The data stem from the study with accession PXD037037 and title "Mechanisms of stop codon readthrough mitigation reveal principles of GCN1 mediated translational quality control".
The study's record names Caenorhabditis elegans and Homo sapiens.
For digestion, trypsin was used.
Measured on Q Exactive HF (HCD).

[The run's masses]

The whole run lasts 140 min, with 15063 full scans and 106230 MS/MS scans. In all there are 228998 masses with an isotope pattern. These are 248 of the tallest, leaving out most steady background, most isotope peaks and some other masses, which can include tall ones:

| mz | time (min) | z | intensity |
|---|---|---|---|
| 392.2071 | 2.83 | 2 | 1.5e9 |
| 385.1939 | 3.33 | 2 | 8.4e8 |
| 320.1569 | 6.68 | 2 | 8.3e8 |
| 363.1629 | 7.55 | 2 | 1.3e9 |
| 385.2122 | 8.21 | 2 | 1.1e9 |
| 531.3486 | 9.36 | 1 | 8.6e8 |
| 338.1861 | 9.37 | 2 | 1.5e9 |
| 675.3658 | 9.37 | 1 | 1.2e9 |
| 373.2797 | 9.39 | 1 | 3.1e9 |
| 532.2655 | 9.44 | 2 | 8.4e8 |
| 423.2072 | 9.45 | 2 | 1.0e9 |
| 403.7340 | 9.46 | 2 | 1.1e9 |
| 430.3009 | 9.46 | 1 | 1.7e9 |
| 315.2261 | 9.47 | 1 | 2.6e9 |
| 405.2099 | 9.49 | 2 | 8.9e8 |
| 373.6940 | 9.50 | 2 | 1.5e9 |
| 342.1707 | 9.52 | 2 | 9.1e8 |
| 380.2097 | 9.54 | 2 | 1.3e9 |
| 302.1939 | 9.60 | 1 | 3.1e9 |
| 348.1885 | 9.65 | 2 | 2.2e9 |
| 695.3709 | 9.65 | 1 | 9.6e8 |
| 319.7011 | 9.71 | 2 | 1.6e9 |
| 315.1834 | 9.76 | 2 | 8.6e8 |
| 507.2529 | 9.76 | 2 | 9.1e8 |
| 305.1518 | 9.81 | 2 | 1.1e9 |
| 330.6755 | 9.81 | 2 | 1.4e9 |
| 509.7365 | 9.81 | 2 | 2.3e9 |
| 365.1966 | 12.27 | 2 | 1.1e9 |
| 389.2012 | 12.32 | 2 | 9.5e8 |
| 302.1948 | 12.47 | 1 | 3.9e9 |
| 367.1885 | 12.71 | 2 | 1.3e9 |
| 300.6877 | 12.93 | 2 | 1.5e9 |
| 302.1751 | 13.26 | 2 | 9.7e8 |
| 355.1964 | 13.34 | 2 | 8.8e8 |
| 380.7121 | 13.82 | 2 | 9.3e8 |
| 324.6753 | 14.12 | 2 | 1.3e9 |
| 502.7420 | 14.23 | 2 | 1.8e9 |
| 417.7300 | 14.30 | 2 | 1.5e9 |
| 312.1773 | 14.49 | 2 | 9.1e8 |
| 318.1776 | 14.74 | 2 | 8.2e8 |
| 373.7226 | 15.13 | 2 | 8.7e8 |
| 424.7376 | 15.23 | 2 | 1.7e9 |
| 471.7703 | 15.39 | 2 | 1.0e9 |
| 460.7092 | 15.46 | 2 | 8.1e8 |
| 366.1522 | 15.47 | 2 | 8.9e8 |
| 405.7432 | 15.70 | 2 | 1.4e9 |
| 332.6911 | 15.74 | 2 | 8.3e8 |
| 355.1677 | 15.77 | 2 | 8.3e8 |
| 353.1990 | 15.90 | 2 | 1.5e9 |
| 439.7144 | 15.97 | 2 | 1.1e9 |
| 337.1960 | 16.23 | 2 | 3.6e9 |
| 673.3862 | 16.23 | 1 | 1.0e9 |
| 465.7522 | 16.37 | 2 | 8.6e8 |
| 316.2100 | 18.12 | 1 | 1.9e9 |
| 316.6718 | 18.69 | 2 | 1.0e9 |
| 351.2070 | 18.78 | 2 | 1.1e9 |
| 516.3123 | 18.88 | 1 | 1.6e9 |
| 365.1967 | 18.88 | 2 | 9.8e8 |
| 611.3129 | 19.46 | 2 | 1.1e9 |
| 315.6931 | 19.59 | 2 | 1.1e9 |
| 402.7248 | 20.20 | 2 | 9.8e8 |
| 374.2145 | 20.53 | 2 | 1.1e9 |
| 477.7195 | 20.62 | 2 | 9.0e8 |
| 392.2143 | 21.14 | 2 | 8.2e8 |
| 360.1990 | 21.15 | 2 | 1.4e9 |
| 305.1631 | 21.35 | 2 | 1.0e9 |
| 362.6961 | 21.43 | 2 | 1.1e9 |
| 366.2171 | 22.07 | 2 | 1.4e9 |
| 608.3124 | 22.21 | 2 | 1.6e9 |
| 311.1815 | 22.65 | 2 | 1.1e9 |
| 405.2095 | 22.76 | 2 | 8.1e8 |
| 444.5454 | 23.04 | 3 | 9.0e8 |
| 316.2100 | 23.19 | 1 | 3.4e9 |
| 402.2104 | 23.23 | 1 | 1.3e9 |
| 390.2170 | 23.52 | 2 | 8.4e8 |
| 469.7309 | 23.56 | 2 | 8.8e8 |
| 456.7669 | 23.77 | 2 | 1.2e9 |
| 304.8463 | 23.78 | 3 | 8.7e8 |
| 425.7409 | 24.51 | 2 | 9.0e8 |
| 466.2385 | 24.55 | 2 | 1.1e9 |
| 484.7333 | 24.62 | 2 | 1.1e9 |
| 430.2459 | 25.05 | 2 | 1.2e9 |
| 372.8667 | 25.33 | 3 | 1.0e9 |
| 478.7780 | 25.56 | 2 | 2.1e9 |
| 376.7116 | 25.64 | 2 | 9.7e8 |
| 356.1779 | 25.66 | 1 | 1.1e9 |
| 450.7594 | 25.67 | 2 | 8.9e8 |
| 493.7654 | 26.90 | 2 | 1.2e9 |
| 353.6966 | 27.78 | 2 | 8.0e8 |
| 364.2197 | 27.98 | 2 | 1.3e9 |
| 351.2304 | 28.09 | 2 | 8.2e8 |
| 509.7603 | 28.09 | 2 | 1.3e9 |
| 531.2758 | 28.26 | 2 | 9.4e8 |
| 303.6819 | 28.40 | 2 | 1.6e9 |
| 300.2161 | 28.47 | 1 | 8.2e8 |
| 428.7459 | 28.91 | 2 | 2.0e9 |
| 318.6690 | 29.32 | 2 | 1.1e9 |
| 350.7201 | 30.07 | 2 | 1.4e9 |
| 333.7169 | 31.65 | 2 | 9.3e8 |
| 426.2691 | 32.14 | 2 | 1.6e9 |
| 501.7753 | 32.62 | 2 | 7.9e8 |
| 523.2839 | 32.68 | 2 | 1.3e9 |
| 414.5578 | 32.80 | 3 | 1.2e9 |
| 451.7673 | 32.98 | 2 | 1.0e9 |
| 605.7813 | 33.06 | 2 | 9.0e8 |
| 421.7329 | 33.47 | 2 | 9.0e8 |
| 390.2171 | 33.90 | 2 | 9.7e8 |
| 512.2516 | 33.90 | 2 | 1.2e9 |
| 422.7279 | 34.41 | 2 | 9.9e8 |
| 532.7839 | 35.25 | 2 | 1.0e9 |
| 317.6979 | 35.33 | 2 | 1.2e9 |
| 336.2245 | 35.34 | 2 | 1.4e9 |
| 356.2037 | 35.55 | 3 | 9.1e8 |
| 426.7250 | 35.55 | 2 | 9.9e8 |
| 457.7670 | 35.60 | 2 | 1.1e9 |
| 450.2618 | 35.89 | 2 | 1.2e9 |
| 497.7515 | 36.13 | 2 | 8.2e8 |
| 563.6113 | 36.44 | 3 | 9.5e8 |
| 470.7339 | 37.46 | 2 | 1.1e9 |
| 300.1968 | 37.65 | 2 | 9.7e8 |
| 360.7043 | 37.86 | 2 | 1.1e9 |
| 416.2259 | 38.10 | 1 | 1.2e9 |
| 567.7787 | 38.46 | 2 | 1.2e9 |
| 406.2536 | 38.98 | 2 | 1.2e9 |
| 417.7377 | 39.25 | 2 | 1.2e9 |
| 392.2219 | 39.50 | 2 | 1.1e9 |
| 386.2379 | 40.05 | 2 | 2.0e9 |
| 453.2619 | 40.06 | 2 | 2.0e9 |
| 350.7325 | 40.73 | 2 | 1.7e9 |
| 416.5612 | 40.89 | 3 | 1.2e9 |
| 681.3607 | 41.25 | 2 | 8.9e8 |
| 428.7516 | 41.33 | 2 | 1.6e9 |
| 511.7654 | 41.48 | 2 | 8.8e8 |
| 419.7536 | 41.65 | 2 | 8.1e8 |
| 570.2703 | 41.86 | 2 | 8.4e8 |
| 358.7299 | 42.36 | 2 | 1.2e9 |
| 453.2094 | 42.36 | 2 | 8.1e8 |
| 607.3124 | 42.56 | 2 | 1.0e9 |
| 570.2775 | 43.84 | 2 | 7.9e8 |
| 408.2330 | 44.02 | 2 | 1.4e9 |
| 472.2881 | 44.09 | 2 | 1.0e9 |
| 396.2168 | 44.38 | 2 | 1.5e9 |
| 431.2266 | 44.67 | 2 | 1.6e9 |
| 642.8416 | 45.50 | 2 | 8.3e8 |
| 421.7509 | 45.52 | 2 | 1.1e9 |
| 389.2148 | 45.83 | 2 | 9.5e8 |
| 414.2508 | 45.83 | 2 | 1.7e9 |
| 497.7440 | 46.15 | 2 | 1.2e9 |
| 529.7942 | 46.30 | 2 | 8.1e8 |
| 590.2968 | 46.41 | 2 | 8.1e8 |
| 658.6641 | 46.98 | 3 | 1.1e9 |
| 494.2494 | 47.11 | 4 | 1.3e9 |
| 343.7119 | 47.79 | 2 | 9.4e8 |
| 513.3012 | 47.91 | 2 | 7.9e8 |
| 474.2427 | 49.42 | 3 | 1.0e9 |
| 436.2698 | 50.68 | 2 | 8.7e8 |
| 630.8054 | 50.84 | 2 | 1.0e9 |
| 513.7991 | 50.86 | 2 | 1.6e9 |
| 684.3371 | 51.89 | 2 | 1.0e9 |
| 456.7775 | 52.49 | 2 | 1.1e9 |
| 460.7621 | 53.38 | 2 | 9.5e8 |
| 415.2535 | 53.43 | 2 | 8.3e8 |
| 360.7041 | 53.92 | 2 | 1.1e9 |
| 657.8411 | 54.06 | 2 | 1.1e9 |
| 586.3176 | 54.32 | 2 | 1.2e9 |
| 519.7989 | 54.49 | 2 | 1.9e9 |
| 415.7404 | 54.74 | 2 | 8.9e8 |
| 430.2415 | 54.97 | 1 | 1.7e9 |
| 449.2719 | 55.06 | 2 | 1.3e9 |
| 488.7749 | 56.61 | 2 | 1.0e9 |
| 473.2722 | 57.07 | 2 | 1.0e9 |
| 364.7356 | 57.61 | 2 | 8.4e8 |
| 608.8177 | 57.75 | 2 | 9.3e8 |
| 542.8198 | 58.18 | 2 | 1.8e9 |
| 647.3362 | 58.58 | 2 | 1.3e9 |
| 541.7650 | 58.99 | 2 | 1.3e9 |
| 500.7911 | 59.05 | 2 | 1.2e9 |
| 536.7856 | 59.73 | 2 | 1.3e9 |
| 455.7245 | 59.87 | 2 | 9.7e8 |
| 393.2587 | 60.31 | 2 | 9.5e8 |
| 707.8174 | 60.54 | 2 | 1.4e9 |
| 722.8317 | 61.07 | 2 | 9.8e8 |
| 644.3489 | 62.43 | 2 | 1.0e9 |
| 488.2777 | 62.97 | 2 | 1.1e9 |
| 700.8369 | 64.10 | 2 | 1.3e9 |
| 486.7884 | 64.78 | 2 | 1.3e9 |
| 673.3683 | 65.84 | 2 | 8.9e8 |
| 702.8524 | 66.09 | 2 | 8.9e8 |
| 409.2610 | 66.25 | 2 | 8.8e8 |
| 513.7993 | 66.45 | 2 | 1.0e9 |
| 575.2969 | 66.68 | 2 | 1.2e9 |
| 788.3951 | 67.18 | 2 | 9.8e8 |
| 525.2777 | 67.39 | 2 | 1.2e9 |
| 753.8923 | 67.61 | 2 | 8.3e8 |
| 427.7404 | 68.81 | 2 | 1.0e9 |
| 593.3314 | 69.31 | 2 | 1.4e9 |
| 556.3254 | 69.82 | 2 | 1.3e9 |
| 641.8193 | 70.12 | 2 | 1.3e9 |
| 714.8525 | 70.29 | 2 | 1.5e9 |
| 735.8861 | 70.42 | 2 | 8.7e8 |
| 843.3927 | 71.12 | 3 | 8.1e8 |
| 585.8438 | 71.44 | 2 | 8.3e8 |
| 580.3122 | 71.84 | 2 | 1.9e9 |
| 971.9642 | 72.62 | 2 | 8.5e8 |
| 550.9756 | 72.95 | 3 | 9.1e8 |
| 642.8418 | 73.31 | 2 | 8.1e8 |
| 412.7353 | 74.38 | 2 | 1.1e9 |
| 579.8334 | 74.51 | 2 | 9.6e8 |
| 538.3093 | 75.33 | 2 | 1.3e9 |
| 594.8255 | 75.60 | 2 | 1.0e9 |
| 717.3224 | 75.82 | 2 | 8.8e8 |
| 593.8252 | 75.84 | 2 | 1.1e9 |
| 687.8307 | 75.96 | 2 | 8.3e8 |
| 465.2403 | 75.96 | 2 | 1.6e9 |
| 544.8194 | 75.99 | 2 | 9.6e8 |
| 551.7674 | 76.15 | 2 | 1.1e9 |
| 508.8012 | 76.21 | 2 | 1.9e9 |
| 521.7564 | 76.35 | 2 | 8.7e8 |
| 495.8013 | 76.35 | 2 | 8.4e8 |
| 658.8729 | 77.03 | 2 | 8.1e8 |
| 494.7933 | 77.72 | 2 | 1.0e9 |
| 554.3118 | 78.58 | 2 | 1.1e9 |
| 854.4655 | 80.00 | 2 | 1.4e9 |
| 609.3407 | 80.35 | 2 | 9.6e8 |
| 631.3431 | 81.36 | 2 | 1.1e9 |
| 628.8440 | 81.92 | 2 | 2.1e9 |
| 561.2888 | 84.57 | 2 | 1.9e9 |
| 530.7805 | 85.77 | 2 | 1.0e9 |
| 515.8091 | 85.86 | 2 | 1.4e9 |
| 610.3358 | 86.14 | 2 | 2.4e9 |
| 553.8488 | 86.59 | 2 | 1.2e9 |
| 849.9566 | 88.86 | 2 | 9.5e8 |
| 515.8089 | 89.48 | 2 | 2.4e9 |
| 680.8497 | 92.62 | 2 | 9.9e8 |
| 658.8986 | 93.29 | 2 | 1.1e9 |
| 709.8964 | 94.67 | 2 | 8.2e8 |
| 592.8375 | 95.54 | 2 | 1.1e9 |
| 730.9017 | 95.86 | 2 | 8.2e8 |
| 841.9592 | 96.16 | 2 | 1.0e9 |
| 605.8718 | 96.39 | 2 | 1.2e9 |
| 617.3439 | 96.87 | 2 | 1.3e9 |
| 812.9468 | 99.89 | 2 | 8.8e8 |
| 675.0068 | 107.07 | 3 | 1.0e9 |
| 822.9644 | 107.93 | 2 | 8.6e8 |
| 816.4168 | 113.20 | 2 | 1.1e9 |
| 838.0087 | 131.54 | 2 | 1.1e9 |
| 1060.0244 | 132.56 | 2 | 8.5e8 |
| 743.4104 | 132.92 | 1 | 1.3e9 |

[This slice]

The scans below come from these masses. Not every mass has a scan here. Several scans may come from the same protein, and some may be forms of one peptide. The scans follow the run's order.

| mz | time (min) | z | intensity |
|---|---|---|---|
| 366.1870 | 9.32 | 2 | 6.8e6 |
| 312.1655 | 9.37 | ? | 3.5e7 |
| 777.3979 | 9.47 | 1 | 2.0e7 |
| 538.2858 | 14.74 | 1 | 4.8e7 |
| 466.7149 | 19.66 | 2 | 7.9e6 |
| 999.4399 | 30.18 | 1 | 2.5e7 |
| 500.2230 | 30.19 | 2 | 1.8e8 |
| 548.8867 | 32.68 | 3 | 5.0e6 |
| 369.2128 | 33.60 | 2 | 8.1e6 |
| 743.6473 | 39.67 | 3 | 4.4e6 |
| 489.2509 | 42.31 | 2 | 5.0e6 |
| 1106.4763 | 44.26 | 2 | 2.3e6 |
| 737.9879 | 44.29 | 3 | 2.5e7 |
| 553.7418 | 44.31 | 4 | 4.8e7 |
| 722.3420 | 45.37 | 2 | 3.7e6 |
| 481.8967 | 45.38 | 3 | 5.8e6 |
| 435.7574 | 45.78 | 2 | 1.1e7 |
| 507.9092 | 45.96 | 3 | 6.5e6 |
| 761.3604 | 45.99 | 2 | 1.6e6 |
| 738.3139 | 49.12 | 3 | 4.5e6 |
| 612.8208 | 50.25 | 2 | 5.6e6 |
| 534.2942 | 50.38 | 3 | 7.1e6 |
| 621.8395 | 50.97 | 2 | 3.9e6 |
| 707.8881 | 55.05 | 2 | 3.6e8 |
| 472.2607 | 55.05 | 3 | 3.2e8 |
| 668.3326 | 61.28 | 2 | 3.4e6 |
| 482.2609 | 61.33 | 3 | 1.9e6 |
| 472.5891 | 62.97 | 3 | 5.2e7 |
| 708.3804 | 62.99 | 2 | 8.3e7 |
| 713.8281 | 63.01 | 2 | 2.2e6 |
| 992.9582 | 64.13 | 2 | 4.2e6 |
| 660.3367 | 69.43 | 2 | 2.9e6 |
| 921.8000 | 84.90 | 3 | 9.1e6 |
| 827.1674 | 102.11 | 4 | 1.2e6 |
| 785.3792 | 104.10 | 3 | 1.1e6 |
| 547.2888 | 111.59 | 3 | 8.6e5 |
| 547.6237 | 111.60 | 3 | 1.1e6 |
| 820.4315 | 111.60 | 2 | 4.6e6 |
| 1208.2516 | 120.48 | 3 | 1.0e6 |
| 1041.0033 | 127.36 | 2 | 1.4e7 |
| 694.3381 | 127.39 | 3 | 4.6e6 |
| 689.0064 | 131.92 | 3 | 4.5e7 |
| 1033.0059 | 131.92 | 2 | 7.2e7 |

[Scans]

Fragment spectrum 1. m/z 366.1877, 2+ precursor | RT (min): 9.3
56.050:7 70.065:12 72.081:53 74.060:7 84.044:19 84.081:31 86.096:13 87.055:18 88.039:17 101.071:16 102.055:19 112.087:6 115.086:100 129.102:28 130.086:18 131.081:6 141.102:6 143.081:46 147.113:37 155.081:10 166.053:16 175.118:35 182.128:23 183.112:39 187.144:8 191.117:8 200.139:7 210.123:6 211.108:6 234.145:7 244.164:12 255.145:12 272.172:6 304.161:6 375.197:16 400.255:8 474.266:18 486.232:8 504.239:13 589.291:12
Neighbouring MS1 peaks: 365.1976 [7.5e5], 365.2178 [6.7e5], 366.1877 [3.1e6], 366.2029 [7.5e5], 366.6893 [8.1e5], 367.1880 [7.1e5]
Match: AADTTPR, secure, 99%
Source protein: Nuclear envelope pore membrane protein POM 121 (POM121, Q96HA1, Homo sapiens) (or a close relative)
Fragment ions: imm. P at 70.065 | imm. T at 74.060 | imm. D at 88.039 | imm. R-NH3 at 112.087 | a2 at 115.086 | b2 at 143.081 | y1 at 175.118 | y2-NH3 at 255.145 | y2 at 272.172 | y4 at 474.266 | y5 at 589.291

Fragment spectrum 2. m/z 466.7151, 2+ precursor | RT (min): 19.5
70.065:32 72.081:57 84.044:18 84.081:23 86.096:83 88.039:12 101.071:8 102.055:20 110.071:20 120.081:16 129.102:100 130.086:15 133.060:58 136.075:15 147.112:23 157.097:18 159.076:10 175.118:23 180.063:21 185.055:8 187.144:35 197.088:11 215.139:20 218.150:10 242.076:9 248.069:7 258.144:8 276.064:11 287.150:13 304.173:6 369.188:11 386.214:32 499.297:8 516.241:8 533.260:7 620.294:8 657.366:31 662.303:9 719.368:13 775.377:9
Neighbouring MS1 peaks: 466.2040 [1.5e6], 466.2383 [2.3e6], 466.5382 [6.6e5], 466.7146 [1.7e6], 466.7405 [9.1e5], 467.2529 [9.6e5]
Match: DC(cam)GTLPNR, secure, 98%
Source protein: Nuclear envelope pore membrane protein POM 121 (POM121, Q96HA1, Homo sapiens)
Fragment ions: imm. P at 70.065 | imm. L/I at 86.096 | a1 at 88.039 | y1 at 175.118 | a2 at 248.069 | b2 at 276.064 | y3-NH3 at 369.188 | y3 at 386.214 | y4 at 499.297 | y6 at 657.366

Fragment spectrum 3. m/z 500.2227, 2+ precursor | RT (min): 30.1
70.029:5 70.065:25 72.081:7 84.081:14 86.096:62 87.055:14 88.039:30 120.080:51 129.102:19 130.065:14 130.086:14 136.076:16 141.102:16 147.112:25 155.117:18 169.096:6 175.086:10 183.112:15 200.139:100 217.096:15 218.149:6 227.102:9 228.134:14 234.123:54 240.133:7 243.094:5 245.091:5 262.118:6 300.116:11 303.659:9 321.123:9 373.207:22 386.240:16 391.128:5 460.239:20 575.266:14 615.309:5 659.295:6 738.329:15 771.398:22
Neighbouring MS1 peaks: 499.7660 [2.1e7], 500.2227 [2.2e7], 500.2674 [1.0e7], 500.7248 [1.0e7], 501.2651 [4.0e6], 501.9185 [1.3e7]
Match: NFYDSPEK, secure, 99%
Source protein: NADH dehydrogenase [ubiquinone] 1 beta subcomplex subunit 5, mitochondrial (NDUFB5, O43674, Homo sapiens)
Fragment ions: imm. P at 70.065 | imm. K-NH3 at 84.081 | a1 at 87.055 | imm. D at 88.039 | imm. F at 120.080 | y1-H2O at 129.102 | y1-NH3 at 130.086 | imm. Y at 136.076 | y1 at 147.112 | a2 at 234.123 | b2-NH3 at 245.091 | b2 at 262.118 | internal DSP at 300.116 | y3 at 373.207 | y4 at 460.239 | y5 at 575.266 | y6 at 738.329

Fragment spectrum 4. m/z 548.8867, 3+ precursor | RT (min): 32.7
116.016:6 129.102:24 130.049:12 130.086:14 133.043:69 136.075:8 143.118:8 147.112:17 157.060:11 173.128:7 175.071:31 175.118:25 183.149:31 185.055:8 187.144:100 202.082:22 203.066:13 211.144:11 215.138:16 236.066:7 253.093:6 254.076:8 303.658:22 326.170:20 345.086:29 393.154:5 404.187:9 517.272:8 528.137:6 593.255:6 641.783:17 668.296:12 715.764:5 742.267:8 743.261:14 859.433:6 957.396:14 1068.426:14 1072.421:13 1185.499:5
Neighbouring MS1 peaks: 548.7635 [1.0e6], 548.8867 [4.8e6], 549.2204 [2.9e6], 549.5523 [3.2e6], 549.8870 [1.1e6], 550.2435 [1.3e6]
Match: DSC(cam)PEQYMC(cam)QQAK, probable, 85%
Source protein: BPTI/Kunitz inhibitor domain-containing protein (CELE_T21D12.7, F8Y417, Caenorhabditis elegans)
Fragment ions: y1-H2O at 129.102 | y1-NH3 at 130.086 | imm. C(cam) at 133.043 | imm. Y at 136.075 | y1 at 147.112 | a2 at 175.071 | b2-H2O at 185.055 | b2 at 203.066 | b3-H2O at 345.086 | y9 2+ at 593.255 | y10 2+ at 641.783 | y9 at 1185.499

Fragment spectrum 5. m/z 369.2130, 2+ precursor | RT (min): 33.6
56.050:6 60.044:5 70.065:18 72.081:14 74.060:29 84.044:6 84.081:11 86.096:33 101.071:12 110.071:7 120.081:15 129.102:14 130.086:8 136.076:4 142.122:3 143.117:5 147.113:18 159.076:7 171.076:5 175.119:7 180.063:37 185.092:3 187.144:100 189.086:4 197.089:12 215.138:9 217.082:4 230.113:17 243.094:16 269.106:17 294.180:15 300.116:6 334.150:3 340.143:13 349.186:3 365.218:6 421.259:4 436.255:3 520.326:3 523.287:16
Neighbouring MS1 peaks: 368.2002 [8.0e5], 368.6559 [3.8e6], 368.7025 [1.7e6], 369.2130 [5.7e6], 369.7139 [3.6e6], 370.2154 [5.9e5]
Match: TLSAAFK, secure, 99%
Source protein: Dimethyladenosine transferase (DIMT1, Q9UNQ2, Homo sapiens)
Fragment ions: imm. S at 60.044 | a1 at 74.060 | imm. K-NH3 at 84.081 | imm. L/I at 86.096 | imm. F at 120.081 | y1-H2O at 129.102 | y1-NH3 at 130.086 | y1 at 147.113 | internal SA at 159.076 | a2 at 187.144 | b2 at 215.138 | internal SAA at 230.113 | y2 at 294.180 | y3 at 365.218 | y4 at 436.255 | y5 at 523.287

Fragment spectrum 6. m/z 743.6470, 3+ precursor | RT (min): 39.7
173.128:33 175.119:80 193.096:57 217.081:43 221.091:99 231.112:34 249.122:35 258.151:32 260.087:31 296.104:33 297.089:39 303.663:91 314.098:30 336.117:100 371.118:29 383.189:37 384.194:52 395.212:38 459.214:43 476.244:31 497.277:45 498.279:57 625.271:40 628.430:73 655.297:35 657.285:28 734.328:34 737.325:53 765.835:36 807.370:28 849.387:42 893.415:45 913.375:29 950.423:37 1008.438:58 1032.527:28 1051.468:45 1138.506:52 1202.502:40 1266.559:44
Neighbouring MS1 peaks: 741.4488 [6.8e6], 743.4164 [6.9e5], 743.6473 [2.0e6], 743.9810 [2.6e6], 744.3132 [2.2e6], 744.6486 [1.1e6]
Match: unknown

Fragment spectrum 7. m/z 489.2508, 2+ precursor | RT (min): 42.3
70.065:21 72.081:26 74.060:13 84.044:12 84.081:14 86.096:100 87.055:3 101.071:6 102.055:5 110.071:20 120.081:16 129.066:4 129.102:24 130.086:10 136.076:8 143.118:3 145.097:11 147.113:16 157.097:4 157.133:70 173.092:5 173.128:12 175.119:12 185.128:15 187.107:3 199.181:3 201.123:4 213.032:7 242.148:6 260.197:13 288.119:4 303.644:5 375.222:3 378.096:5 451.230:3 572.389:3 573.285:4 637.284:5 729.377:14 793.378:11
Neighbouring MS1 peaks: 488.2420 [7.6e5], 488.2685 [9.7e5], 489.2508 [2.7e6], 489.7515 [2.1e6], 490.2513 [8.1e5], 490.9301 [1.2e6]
Match: ALGVM(ox)DDLK, secure, 99%
Source protein: Alpha-1,3-mannosyl-glycoprotein 2-beta-N-acetylglucosaminyltransferase (MGAT1, P26572, Homo sapiens)
Fragment ions: imm. V at 72.081 | imm. K-NH3 at 84.081 | imm. L/I at 86.096 | y1-H2O at 129.102 | y1-NH3 at 130.086 | y1 at 147.113 | internal GV at 157.097 | a2 at 157.133 | b2 at 185.128 | b3 at 242.148 | y2 at 260.197 | y3 at 375.222 | internal M(ox)DD at 378.096 | y5-CH4SO at 573.285 | y5 at 637.284 | y7-CH4SO at 729.377 | y7 at 793.378

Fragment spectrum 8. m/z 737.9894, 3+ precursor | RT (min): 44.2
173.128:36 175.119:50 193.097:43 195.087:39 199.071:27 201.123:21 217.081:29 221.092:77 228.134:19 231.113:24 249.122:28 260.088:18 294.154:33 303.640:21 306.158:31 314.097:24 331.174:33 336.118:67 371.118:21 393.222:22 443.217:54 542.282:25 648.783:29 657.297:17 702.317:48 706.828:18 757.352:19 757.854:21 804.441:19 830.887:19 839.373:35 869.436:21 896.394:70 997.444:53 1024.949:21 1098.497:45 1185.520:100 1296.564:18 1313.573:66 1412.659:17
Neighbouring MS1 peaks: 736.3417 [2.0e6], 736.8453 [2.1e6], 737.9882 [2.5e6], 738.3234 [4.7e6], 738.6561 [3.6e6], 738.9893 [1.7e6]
Match: YGDSEFTVQSTTGHC(cam)VHMR, secure, 99%
Source protein: Heterogeneous nuclear ribonucleoprotein F (HNRNPF, P52597, Homo sapiens)
Fragment ions: internal TV-CO at 173.128 | y1 at 175.119 | a2 at 193.097 | internal GH at 195.087 | internal SE-H2O at 199.071 | internal TV at 201.123 | internal SE at 217.081 | b2 at 221.092 | internal VQ at 228.134 | internal FT-H2O at 231.113 | internal FT at 249.122 | internal GDS at 260.088 | y2 at 306.158 | b3 at 336.118 | y3 at 443.217 | y4 at 542.282 | y11-NH3 2+ at 648.783 | y11 2+ at 657.297 | y5 at 702.317 | y12 2+ at 706.828 | y13 2+ at 757.352 | y13 2+ isotope at 757.854 | y14 2+ at 830.887 | y6 at 839.373 | y7 at 896.394 | y8 at 997.444 | y18 2+ at 1024.949 | y9 at 1098.497 | y10 at 1185.520 | y11-NH3 at 1296.564 | y11 at 1313.573 | y12 at 1412.659

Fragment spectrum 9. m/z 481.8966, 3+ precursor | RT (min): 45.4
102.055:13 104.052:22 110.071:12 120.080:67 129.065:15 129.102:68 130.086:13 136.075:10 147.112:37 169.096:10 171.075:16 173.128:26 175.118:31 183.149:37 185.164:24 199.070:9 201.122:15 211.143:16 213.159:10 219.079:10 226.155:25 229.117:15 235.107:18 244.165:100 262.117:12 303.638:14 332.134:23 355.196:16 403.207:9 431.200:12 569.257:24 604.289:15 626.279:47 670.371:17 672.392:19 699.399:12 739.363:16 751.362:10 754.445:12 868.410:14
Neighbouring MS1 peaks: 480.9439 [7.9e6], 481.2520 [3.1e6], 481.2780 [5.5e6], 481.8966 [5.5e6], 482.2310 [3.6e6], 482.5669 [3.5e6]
Match: TNGGFVELGPC(cam)HR, probable, 90%
Source protein: N-acetylgalactosaminyltransferase 7 (GALNT7, Q86SF2, Homo sapiens)
Fragment ions: imm. E at 102.055 | imm. H at 110.071 | imm. F at 120.080 | y1 at 175.118 | b2-NH3 at 199.070 | internal GGF at 262.117 | y4 at 569.257 | y5 at 626.279 | y6 at 739.363 | y7 at 868.410

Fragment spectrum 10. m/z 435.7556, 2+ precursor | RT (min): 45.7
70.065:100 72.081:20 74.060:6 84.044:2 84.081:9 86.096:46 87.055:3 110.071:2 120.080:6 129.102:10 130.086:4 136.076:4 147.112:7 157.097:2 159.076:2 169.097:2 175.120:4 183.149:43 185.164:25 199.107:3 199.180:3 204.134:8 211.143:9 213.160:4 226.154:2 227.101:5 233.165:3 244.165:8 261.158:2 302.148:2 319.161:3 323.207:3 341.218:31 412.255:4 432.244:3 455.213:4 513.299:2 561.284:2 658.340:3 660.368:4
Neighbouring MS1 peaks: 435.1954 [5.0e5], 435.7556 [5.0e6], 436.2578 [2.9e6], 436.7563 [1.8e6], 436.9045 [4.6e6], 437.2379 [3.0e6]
Match: PIFTAPPK, secure, 99%
Source protein: Nuclear envelope pore membrane protein POM 121 (POM121, Q96HA1, Homo sapiens) (or a close relative)
Fragment ions: imm. P at 70.065 | imm. T at 74.060 | imm. K-NH3 at 84.081 | imm. L/I at 86.096 | imm. F at 120.080 | y1-H2O at 129.102 | y1-NH3 at 130.086 | y1 at 147.112 | internal AP at 169.097 | a2 at 183.149 | b2 at 211.143 | y2-H2O at 226.154 | internal IF-CO at 233.165 | y2 at 244.165 | internal IF at 261.158 | y3-H2O at 323.207 | y3 at 341.218 | y4 at 412.255 | y5 at 513.299 | y6 at 660.368

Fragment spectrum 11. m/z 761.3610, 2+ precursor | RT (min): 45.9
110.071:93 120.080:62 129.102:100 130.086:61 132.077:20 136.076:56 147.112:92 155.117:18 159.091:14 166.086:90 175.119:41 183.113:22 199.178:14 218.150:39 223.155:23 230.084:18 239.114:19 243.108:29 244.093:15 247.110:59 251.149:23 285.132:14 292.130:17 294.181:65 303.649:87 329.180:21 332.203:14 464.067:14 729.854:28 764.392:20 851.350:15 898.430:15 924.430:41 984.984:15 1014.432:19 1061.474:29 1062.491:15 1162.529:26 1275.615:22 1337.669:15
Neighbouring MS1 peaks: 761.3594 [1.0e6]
Match: VM(ox)ITHC(cam)NLNEFK, secure, 99%
Source protein: N-acetylgalactosaminyltransferase 7 (GALNT7, Q86SF2, Homo sapiens)
Fragment ions: imm. H at 110.071 | imm. F at 120.080 | y1-H2O at 129.102 | y1-NH3 at 130.086 | y1 at 147.112 | b2-CH4SO at 183.113 | internal TH at 239.114 | internal NE at 244.093 | b2 at 247.110 | y2 at 294.181 | a3 at 332.203 | y6 at 764.392 | y7 at 924.430 | y8 at 1061.474 | y9 at 1162.529 | y10 at 1275.615

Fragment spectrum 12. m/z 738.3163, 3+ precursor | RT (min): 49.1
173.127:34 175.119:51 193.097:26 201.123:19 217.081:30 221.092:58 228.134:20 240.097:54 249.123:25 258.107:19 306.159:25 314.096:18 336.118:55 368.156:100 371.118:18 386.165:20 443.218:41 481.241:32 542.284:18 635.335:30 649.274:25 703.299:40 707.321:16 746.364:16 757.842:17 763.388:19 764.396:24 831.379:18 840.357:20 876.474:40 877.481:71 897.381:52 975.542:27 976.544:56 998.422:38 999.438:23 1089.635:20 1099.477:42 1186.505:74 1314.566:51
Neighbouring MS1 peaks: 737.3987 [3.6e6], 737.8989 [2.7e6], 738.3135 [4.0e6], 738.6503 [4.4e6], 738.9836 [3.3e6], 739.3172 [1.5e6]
Match: unknown

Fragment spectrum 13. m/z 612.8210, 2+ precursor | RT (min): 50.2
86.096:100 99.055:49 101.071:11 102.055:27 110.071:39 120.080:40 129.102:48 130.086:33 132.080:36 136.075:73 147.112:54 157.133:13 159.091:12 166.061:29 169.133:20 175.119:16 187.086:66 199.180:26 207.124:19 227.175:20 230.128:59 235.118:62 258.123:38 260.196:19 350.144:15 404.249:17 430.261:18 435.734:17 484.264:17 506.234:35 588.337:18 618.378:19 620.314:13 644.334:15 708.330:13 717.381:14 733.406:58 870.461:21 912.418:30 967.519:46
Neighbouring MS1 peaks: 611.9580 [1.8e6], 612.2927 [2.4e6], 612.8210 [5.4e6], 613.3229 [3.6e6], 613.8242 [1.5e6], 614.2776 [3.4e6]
Match: AWPHDTIGSLK, secure, 99%
Source protein: Transmembrane and ubiquitin-like domain-containing protein 1 (TMUB1, Q9BVT8, Homo sapiens)
Fragment ions: imm. L/I at 86.096 | imm. H at 110.071 | y1-H2O at 129.102 | y1-NH3 at 130.086 | y1 at 147.112 | imm. W at 159.091 | internal PH-CO at 207.124 | a2 at 230.128 | internal PH at 235.118 | b2 at 258.123 | y2 at 260.196 | internal PHD at 350.144 | y4 at 404.249 | y8 2+ at 435.734 | y9 2+ at 484.264 | y6 at 618.378 | y7 at 733.406 | y8 at 870.461 | y9 at 967.519

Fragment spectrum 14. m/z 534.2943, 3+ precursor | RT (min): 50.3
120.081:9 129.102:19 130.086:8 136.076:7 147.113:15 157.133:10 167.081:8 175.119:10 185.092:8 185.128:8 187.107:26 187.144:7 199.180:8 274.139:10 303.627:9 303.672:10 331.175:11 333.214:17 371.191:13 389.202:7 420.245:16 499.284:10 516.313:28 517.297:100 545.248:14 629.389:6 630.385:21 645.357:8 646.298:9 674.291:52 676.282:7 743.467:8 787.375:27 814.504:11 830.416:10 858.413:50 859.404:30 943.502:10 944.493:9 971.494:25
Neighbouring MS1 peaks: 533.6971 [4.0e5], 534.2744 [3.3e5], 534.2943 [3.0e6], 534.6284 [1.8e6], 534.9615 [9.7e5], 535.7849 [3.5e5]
Match: RVC(cam)EEIAIIPSK(cm)K, favoured, 75%
Source protein: Small ribosomal subunit protein eS17 (RPS17, P08708, Homo sapiens), if the peptide is right
Fragment ions: b2-NH3 2+ at 120.081 | y1-H2O at 129.102 | y1-NH3 at 130.086 | y1 at 147.113 | internal IA-CO at 157.133 | internal PS-H2O at 167.081 | internal PS at 185.092 | internal IA at 185.128 | internal SK(cm) at 274.139 | y2 at 333.214 | internal PSK(cm) at 371.191 | y3 at 420.245 | y4-H2O at 499.284 | y4 at 517.297 | b4 at 545.248 | y5 at 630.385 | a5 at 646.298 | b5 at 674.291 | y6 at 743.467 | b6 at 787.375 | y7 at 814.504 | a7 at 830.416 | b7 at 858.413 | a8 at 943.502 | b8 at 971.494

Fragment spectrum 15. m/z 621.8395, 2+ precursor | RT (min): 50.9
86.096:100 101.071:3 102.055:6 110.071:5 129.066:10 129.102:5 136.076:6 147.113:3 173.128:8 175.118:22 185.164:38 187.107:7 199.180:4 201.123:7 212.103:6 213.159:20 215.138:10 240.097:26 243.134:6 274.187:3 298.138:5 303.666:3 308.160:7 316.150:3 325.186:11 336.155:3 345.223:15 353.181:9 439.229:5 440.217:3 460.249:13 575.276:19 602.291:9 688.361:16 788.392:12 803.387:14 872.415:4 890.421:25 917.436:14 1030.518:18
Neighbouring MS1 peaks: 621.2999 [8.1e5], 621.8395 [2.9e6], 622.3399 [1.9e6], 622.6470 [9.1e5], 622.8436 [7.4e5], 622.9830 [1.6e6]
Match: VIIEK(cm)YYTR, favoured, 70%; VLIEK(cm)YYTR, outside chance, 5%
Source protein: Small ribosomal subunit protein eS17 (RPS17, P08708, Homo sapiens) (or a close relative), if the peptide is right
Fragment ions (first sequence): imm. L/I at 86.096 | imm. E at 102.055 | imm. Y at 136.076 | y1 at 175.118 | a2 at 185.164 | b2 at 213.159 | internal IE-CO at 215.138 | internal IE at 243.134 | internal EK(cm)-H2O at 298.138 | internal EK(cm) at 316.150 | y3 at 439.229 | y4 at 602.291 | y5 at 788.392 | y6 at 917.436 | y7 at 1030.518

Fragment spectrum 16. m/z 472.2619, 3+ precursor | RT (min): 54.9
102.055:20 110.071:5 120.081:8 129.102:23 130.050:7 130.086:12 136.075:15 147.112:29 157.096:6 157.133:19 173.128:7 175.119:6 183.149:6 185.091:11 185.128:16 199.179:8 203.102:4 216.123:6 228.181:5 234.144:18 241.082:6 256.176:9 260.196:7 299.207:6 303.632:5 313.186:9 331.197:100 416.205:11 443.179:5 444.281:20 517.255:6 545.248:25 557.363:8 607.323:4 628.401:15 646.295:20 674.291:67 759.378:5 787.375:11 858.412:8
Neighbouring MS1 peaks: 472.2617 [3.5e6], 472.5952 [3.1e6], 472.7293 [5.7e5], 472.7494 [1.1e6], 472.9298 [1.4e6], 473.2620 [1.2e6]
Match: RVC(cam)EEIAIIPSK, secure, 99%
Source protein: Small ribosomal subunit protein eS17 (RPS17, P08708, Homo sapiens)
Fragment ions: imm. E at 102.055 | b2-NH3 2+ at 120.081 | y1-H2O at 129.102 | y1-NH3 at 130.086 | y1 at 147.112 | y3-H2O 2+ at 157.096 | internal IA-CO at 157.133 | internal PS at 185.091 | internal IA at 185.128 | a2 at 228.181 | y2 at 234.144 | b2 at 256.176 | y3-H2O at 313.186 | y3 at 331.197 | b3 at 416.205 | y4 at 444.281 | a4 at 517.255 | b4 at 545.248 | y5 at 557.363 | y6 at 628.401 | a5 at 646.295 | b5 at 674.291 | a6 at 759.378 | b6 at 787.375 | b7 at 858.412

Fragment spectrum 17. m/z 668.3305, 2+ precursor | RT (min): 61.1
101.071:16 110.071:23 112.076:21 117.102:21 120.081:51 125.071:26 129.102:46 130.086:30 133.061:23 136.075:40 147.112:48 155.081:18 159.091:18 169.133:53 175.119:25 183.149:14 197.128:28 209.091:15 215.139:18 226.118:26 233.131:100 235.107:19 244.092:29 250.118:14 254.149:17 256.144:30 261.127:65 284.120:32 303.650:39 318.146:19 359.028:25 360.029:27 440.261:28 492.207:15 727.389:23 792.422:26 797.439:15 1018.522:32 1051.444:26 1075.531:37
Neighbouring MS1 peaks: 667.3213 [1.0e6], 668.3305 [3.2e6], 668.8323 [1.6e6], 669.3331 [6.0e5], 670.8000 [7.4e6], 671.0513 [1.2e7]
Match: M(ox)LGPEGGEGFVVK, probable, 90%
Source protein: Heterogeneous nuclear ribonucleoprotein F (HNRNPF, P52597, Homo sapiens)
Fragment ions: imm. F at 120.081 | y1-H2O at 129.102 | y1-NH3 at 130.086 | y1 at 147.112 | b2-CH4SO at 197.128 | a2 at 233.131 | internal EGG at 244.092 | b3-CH4SO at 254.149 | b2 at 261.127 | b3 at 318.146 | y8 at 792.422 | y10 at 1018.522 | y11 at 1075.531

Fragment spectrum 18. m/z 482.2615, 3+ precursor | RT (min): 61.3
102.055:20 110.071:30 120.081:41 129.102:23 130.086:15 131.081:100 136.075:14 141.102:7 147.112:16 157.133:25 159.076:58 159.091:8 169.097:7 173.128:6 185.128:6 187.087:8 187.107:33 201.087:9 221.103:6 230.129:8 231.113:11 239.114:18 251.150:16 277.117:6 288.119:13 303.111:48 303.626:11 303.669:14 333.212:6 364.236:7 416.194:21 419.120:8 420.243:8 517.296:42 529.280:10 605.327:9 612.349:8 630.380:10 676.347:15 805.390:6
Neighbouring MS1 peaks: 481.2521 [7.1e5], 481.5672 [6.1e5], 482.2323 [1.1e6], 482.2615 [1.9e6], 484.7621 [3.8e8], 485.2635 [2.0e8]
Match: VC(cam)EEIAIIPSK(cm)K, uncertain, 40%
Source protein: Small ribosomal subunit protein eS17 (RPS17, P08708, Homo sapiens), if the peptide is right
Fragment ions: imm. E at 102.055 | y1-H2O at 129.102 | y1-NH3 at 130.086 | y1 at 147.112 | y2 at 333.212 | y3 at 420.243 | y4 at 517.296 | y5 at 630.380

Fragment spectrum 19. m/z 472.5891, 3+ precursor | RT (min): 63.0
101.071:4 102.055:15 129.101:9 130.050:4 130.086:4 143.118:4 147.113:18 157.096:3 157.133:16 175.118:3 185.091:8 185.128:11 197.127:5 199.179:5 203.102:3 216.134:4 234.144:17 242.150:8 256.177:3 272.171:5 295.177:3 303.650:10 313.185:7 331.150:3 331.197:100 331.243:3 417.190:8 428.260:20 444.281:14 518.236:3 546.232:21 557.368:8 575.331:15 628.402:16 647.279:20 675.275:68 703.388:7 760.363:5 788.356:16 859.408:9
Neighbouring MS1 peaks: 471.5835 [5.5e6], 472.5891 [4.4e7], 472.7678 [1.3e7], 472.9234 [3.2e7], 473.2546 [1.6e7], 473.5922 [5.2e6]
Match: unassigned

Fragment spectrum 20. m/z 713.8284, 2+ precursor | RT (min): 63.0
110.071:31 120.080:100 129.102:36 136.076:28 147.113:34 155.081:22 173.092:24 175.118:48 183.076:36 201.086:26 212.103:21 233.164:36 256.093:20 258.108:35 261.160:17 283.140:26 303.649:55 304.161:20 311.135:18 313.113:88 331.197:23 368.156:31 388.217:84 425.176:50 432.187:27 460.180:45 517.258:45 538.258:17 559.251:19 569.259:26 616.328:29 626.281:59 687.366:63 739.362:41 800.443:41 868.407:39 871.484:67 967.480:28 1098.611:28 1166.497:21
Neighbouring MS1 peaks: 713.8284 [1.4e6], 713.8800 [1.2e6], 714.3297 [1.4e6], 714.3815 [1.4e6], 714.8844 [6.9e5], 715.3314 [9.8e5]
Against scan 9, this peptide measures about 17.03 Da lighter. Recurring here: that scan's y1, y4, y5, y6 and y7.
Match: TN(-nh3)GGFVELGPC(cam)HR, favoured, 70%
Source protein: N-acetylgalactosaminyltransferase 7 (GALNT7, Q86SF2, Homo sapiens), if the peptide is right
Fragment ions: imm. H at 110.071 | imm. F at 120.080 | y1 at 175.118 | b3 at 256.093 | b4 at 313.113 | a5 at 432.187 | b5 at 460.180 | b6 at 559.251 | y4 at 569.259 | y5 at 626.281 | y6 at 739.362 | y7 at 868.407 | y8 at 967.480

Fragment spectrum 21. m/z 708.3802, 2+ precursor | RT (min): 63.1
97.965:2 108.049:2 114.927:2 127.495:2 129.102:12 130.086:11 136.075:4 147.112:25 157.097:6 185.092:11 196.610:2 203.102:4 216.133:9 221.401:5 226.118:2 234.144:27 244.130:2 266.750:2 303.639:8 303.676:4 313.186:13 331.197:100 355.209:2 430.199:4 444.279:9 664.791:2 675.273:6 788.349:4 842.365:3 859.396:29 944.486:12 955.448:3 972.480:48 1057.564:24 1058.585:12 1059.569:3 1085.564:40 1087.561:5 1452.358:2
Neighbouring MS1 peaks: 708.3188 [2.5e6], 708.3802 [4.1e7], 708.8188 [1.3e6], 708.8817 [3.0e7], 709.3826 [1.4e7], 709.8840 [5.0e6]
Match: unknown

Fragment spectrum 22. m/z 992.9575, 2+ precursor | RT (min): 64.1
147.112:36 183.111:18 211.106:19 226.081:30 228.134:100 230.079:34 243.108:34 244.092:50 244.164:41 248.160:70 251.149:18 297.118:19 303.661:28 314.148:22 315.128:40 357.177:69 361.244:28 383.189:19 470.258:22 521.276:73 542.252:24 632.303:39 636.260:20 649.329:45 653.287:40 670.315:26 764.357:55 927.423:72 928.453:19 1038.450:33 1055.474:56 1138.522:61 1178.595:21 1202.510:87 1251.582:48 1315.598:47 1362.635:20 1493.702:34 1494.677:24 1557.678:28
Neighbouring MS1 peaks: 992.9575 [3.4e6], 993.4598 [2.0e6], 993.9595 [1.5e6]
Match: INEANQLM(ox)QYDQC(cam)LTK, secure, 99%
Source protein: N-acetylgalactosaminyltransferase 7 (GALNT7, Q86SF2, Homo sapiens)
Fragment ions: y1 at 147.112 | b2-NH3 at 211.106 | internal NE-H2O at 226.081 | b2 at 228.134 | internal NQ at 243.108 | internal NE at 244.092 | y2 at 248.160 | internal NEA-H2O at 297.118 | internal NEA at 315.128 | b3 at 357.177 | y3 at 361.244 | y4 at 521.276 | b5 at 542.252 | y5-NH3 at 632.303 | y5 at 649.329 | b6-NH3 at 653.287 | b6 at 670.315 | y6 at 764.357 | y7 at 927.423 | y8-NH3 at 1038.450 | y8 at 1055.474 | y9-CH4SO at 1138.522 | y9 at 1202.510 | y10 at 1315.598 | y12-CH4SO at 1493.702 | y12 at 1557.678

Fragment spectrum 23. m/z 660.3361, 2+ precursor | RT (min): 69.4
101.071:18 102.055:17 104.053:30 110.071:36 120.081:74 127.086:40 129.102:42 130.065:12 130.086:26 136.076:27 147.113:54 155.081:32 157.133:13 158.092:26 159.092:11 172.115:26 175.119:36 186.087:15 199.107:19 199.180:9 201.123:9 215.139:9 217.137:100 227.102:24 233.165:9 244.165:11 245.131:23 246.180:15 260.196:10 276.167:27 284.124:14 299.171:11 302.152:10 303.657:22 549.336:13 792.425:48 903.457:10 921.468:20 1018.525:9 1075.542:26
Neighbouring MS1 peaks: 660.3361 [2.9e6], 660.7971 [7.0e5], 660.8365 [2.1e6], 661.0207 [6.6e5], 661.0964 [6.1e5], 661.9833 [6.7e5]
Relative to scan 17, the neutral mass is about 15.99 Da lighter. Recurring here: scan 17's y1, y8, y10 and y11. Moved by the same mass: that scan's b2 to 245.131, b3 to 302.152.
Match: MLGPEGGEGFVVK, secure, 99%
Source protein: Heterogeneous nuclear ribonucleoprotein F (HNRNPF, P52597, Homo sapiens)
Fragment ions: imm. E at 102.055 | imm. M at 104.053 | imm. F at 120.081 | internal GP-CO at 127.086 | y1-H2O at 129.102 | y1-NH3 at 130.086 | y1 at 147.113 | internal GP at 155.081 | internal PE-CO at 199.107 | a2 at 217.137 | internal PE at 227.102 | b2 at 245.131 | y2 at 246.180 | internal GPE at 284.124 | b3 at 302.152 | y5 at 549.336 | y8 at 792.425 | y9-H2O at 903.457 | y9 at 921.468 | y10 at 1018.525 | y11 at 1075.542

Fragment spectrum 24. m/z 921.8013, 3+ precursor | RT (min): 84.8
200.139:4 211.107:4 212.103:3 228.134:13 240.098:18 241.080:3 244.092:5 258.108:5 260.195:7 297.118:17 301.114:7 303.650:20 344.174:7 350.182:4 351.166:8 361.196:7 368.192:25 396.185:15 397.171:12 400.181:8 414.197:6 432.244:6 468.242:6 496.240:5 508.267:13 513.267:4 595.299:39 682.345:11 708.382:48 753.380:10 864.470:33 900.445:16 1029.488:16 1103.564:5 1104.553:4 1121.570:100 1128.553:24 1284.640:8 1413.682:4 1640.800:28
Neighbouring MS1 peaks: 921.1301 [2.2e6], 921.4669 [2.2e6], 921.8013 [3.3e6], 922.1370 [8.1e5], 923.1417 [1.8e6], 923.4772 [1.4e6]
Match: VTFADAHRPKLNEGVVEFASYGDLK, probable, 90%
Source protein: Serine/arginine-rich splicing factor 5 (SRSF5, Q13243, Homo sapiens)
Fragment ions: internal ADA at 258.108 | y2 at 260.195 | internal NEG at 301.114 | y7-H2O 2+ at 368.192 | internal NEGV at 400.181 | internal LNEG at 414.197 | y4 at 432.244 | y5 at 595.299 | y6 at 682.345 | y7 at 753.380 | y8 at 900.445 | y9 at 1029.488 | y10 at 1128.553 | y12 at 1284.640 | y13 at 1413.682 | y15 at 1640.800

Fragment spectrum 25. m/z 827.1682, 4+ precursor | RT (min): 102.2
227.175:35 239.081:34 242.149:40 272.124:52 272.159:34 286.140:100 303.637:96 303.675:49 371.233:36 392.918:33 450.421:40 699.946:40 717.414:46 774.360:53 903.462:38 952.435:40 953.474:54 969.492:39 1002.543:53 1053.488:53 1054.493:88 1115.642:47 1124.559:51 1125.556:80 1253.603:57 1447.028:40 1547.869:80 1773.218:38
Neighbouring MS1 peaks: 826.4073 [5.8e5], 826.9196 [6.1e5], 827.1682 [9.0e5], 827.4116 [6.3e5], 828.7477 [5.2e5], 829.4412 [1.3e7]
Match: not identified

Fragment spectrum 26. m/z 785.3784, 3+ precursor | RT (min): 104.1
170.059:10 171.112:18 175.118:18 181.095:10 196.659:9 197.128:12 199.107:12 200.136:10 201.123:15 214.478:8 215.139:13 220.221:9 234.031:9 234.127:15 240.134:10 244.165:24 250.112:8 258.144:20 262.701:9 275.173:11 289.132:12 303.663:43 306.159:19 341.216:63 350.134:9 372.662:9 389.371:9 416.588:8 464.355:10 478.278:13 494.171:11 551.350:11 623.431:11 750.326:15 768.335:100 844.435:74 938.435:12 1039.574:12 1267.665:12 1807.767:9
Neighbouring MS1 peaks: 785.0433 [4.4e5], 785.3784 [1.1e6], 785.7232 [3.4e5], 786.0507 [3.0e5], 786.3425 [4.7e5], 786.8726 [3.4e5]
Match: WFM(ox)EEIAYDITSHYPLPPK at M+1, favoured, 80%
Source protein: N-acetylgalactosaminyltransferase 7 (GALNT7, Q86SF2, Homo sapiens), if the peptide is right
Fragment ions: y3 2+ at 171.112 | y2 at 244.165 | a2 at 306.159 | y3 at 341.216 | internal AYD at 350.134 | y5 at 551.350 | y9 at 1039.574 | y11 at 1267.665

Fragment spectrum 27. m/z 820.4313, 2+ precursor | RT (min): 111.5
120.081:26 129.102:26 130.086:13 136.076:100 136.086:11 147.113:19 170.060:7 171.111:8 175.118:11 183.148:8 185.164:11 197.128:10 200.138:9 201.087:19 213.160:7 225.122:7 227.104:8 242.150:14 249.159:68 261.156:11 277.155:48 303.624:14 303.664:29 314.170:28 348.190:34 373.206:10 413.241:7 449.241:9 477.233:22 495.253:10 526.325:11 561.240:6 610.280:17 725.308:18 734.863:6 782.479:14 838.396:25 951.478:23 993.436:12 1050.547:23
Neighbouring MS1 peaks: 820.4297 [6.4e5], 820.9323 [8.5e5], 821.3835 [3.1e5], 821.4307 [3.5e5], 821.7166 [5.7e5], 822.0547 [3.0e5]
Match: YLAEIVLIDDFSNK, secure, 99%
Source protein: N-acetylgalactosaminyltransferase 7 (GALNT7, Q86SF2, Homo sapiens)
Fragment ions: imm. F at 120.081 | y1-H2O at 129.102 | y1-NH3 at 130.086 | imm. Y at 136.076 | y1 at 147.113 | internal IV-CO at 185.164 | internal AE at 201.087 | internal IV at 213.160 | a2 at 249.159 | y2 at 261.156 | b2 at 277.155 | internal LAE at 314.170 | b3 at 348.190 | internal AEIV at 413.241 | a4 at 449.241 | b4 at 477.233 | y4 at 495.253 | y5 at 610.280 | y6 at 725.308 | y7 at 838.396 | y8 at 951.478 | y9 at 1050.547

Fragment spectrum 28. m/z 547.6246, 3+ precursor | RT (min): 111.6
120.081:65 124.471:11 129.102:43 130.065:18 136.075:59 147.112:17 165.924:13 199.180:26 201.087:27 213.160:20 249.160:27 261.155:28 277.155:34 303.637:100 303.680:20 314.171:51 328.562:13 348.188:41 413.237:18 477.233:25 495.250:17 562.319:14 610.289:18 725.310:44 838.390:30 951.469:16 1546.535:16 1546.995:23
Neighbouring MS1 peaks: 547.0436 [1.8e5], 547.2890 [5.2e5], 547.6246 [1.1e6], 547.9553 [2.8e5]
Match: YLAEIVLIDDFSNK at M+1, secure, 99%
Source protein: N-acetylgalactosaminyltransferase 7 (GALNT7, Q86SF2, Homo sapiens)
Fragment ions: imm. F at 120.081 | y1-H2O at 129.102 | imm. Y at 136.075 | y1 at 147.112 | internal AE at 201.087 | internal IV at 213.160 | a2 at 249.160 | y2 at 261.155 | b2 at 277.155 | internal LAE at 314.171 | b3 at 348.188 | internal AEIV at 413.237 | b4 at 477.233 | y4 at 495.250 | y5 at 610.289 | y6 at 725.310 | y7 at 838.390 | y8 at 951.469

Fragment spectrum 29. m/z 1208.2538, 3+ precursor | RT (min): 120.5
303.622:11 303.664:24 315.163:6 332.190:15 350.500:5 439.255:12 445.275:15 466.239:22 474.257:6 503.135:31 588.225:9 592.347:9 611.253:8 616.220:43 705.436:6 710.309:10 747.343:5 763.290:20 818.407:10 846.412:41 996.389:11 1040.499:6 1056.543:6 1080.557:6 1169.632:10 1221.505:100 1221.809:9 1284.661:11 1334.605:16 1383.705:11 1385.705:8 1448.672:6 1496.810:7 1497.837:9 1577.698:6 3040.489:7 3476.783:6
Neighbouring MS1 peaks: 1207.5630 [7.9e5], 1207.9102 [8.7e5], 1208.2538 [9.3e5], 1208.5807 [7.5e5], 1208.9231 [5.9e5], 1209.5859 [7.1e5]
Match: DRTIC(cam)TVPLIDVINGNTYEIIPQGGGDEDGYAR at M+1, favoured, 75%; DRTIC(cam)TVPLIDVIN(deam)GNTYEIIPQGGGDEDGYAR, outside chance, 10%
Source protein: N-acetylgalactosaminyltransferase 7 (GALNT7, Q86SF2, Homo sapiens)
Fragment ions (first sequence): internal PLID at 439.255 | y4 at 466.239 | y12 2+ at 611.253 | y6 at 710.309 | b6 at 747.343 | b7 at 846.412 | y10 at 996.389 | b9 at 1056.543 | b10 at 1169.632 | y12 at 1221.505 | b11 at 1284.661 | y13 at 1334.605 | b12 at 1383.705 | b13 at 1496.810

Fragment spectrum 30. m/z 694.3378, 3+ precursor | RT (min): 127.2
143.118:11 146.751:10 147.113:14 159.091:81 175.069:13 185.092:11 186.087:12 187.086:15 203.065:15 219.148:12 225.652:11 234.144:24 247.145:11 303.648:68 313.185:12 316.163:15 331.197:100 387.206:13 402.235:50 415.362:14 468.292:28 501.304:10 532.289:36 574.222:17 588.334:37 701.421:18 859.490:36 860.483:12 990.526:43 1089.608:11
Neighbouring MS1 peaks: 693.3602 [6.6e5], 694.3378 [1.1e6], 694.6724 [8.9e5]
Match: DSWNAGIM(ox)TVMSALSVAPSK, secure, 98%
Source protein: MICOS complex subunit MIC13 (MICOS13, Q5XKP0, Homo sapiens)
Fragment ions: y1 at 147.113 | imm. W at 159.091 | a2 at 175.069 | internal PS at 185.092 | internal NA at 186.087 | b2 at 203.065 | y2 at 234.144 | y3-H2O at 313.185 | y3 at 331.197 | y4 at 402.235 | y5 at 501.304 | b5 at 574.222 | y6 at 588.334 | y7 at 701.421 | y9 at 859.490 | y10 at 990.526 | y11 at 1089.608

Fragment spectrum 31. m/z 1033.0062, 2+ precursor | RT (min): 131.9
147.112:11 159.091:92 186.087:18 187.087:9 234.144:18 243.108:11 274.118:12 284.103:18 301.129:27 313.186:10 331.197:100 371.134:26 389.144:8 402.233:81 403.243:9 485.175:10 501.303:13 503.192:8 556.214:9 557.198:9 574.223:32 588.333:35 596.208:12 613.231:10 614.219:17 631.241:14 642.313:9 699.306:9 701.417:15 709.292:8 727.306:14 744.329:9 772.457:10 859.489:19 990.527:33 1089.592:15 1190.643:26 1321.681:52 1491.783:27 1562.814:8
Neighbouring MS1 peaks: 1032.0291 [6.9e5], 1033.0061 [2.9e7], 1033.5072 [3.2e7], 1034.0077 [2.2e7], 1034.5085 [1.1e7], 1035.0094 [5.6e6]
Compared with scan 30, the neutral mass is about 15.99 Da lighter. Recurring here: scan 30's y3, y4, y5, y6, y7, y9, y10 and y11.
Match: DSWNAGIMTVMSALSVAPSK, secure, 99%
Source protein: MICOS complex subunit MIC13 (MICOS13, Q5XKP0, Homo sapiens)
Fragment ions: y1 at 147.112 | imm. W at 159.091 | internal NA at 186.087 | y2 at 234.144 | internal NAG at 243.108 | internal SW at 274.118 | internal WN at 301.129 | y3-H2O at 313.186 | y3 at 331.197 | b3-H2O at 371.134 | b3 at 389.144 | y4 at 402.233 | b4-H2O at 485.175 | y5 at 501.303 | b4 at 503.192 | b5-H2O at 556.214 | b5-NH3 at 557.198 | b5 at 574.223 | y6 at 588.333 | b6-H2O at 613.231 | b6-NH3 at 614.219 | b6 at 631.241 | y7 at 701.417 | b7-NH3 at 727.306 | b7 at 744.329 | y8 at 772.457 | y9 at 859.489 | y10 at 990.527 | y11 at 1089.592 | y12 at 1190.643 | y13 at 1321.681 | y15 at 1491.783 | y16 at 1562.814

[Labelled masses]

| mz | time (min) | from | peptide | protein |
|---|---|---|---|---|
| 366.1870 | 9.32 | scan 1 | AADTTPR | POM121 (or a close relative) |
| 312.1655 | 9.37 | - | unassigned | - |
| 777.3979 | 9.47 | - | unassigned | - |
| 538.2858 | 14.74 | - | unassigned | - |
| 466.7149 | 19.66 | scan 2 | DC(cam)GTLPNR | POM121 |
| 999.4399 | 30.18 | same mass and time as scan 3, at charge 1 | NFYDSPEK | NDUFB5 |
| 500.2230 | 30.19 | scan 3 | NFYDSPEK | NDUFB5 |
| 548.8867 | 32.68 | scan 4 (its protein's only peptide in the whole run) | DSC(cam)PEQYMC(cam)QQAK | BPTI/Kunitz inhibitor domain-containing protein (F8Y417) (rests on one peptide) |
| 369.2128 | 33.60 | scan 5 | TLSAAFK | DIMT1 |
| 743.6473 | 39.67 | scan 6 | unassigned | - |
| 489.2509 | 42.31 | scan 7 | ALGVM(ox)DDLK | MGAT1 |
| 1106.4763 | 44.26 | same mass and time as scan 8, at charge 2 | YGDSEFTVQSTTGHC(cam)VHMR | HNRNPF |
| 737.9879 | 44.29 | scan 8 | YGDSEFTVQSTTGHC(cam)VHMR | HNRNPF |
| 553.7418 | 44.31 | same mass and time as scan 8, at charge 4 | YGDSEFTVQSTTGHC(cam)VHMR | HNRNPF |
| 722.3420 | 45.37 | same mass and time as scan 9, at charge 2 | TNGGFVELGPC(cam)HR | GALNT7 |
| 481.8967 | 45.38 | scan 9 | TNGGFVELGPC(cam)HR | GALNT7 |
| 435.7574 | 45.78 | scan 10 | PIFTAPPK | POM121 (or a close relative) |
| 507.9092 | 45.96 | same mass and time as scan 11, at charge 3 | VM(ox)ITHC(cam)NLNEFK | GALNT7 |
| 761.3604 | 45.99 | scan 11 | VM(ox)ITHC(cam)NLNEFK | GALNT7 |
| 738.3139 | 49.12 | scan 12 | unassigned | - |
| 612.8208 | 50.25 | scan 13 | AWPHDTIGSLK | TMUB1 |
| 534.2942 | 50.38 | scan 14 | RVC(cam)EEIAIIPSK(cm)K (uncertain) | RPS17, if the peptide is right |
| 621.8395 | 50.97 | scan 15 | VIIEK(cm)YYTR (uncertain) | RPS17 (or a close relative), if the peptide is right |
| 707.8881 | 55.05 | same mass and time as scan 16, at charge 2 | RVC(cam)EEIAIIPSK | RPS17 |
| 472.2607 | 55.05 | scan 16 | RVC(cam)EEIAIIPSK | RPS17 |
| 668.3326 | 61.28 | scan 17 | M(ox)LGPEGGEGFVVK | HNRNPF |
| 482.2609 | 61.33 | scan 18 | VC(cam)EEIAIIPSK(cm)K (only a guess) | RPS17, if the peptide is right |
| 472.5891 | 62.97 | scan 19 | unassigned | - |
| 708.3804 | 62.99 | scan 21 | unassigned | - |
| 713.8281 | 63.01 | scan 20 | TN(-nh3)GGFVELGPC(cam)HR (uncertain) | GALNT7, if the peptide is right |
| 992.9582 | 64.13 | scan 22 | INEANQLM(ox)QYDQC(cam)LTK | GALNT7 |
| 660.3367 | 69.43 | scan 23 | MLGPEGGEGFVVK | HNRNPF |
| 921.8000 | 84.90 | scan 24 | VTFADAHRPKLNEGVVEFASYGDLK | SRSF5 |
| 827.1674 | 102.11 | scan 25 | unassigned | - |
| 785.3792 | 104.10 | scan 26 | WFM(ox)EEIAYDITSHYPLPPK at M+1 (uncertain) | GALNT7, if the peptide is right |
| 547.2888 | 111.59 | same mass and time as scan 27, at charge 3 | YLAEIVLIDDFSNK | GALNT7 |
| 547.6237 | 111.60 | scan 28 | YLAEIVLIDDFSNK at M+1 | GALNT7 |
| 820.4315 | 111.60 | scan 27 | YLAEIVLIDDFSNK | GALNT7 |
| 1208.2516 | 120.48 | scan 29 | DRTIC(cam)TVPLIDVINGNTYEIIPQGGGDEDGYAR at M+1 (uncertain) | GALNT7 |
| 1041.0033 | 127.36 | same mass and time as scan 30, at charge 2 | DSWNAGIM(ox)TVMSALSVAPSK | MICOS13 |
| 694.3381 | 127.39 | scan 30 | DSWNAGIM(ox)TVMSALSVAPSK | MICOS13 |
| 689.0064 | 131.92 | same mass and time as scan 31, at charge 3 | DSWNAGIMTVMSALSVAPSK | MICOS13 |
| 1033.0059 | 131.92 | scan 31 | DSWNAGIMTVMSALSVAPSK | MICOS13 |

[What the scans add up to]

- Scans 1, 2 and 10: 3 peptides of Nuclear envelope pore membrane protein POM 121 (POM121, Q96HA1, Homo sapiens). These scans cover residues 216-223, 481-487 and 730-737 of its 1249 residues. 2 of the peptides could also come from a close relative.
- Scans 8, 17 and 23: 2 peptides of Heterogeneous nuclear ribonucleoprotein F (HNRNPF, P52597, Homo sapiens). These scans cover residues 2-14 and 276-294 of its 415 residues.
- Scans 9, 11, 22, 27, 28 and 29: 5 peptides of N-acetylgalactosaminyltransferase 7 (GALNT7, Q86SF2, Homo sapiens). These scans cover residues 238-251, 321-353, 552-564, 573-588 and 595-606 of its 657 residues. Scans 20 and 26 may belong here too.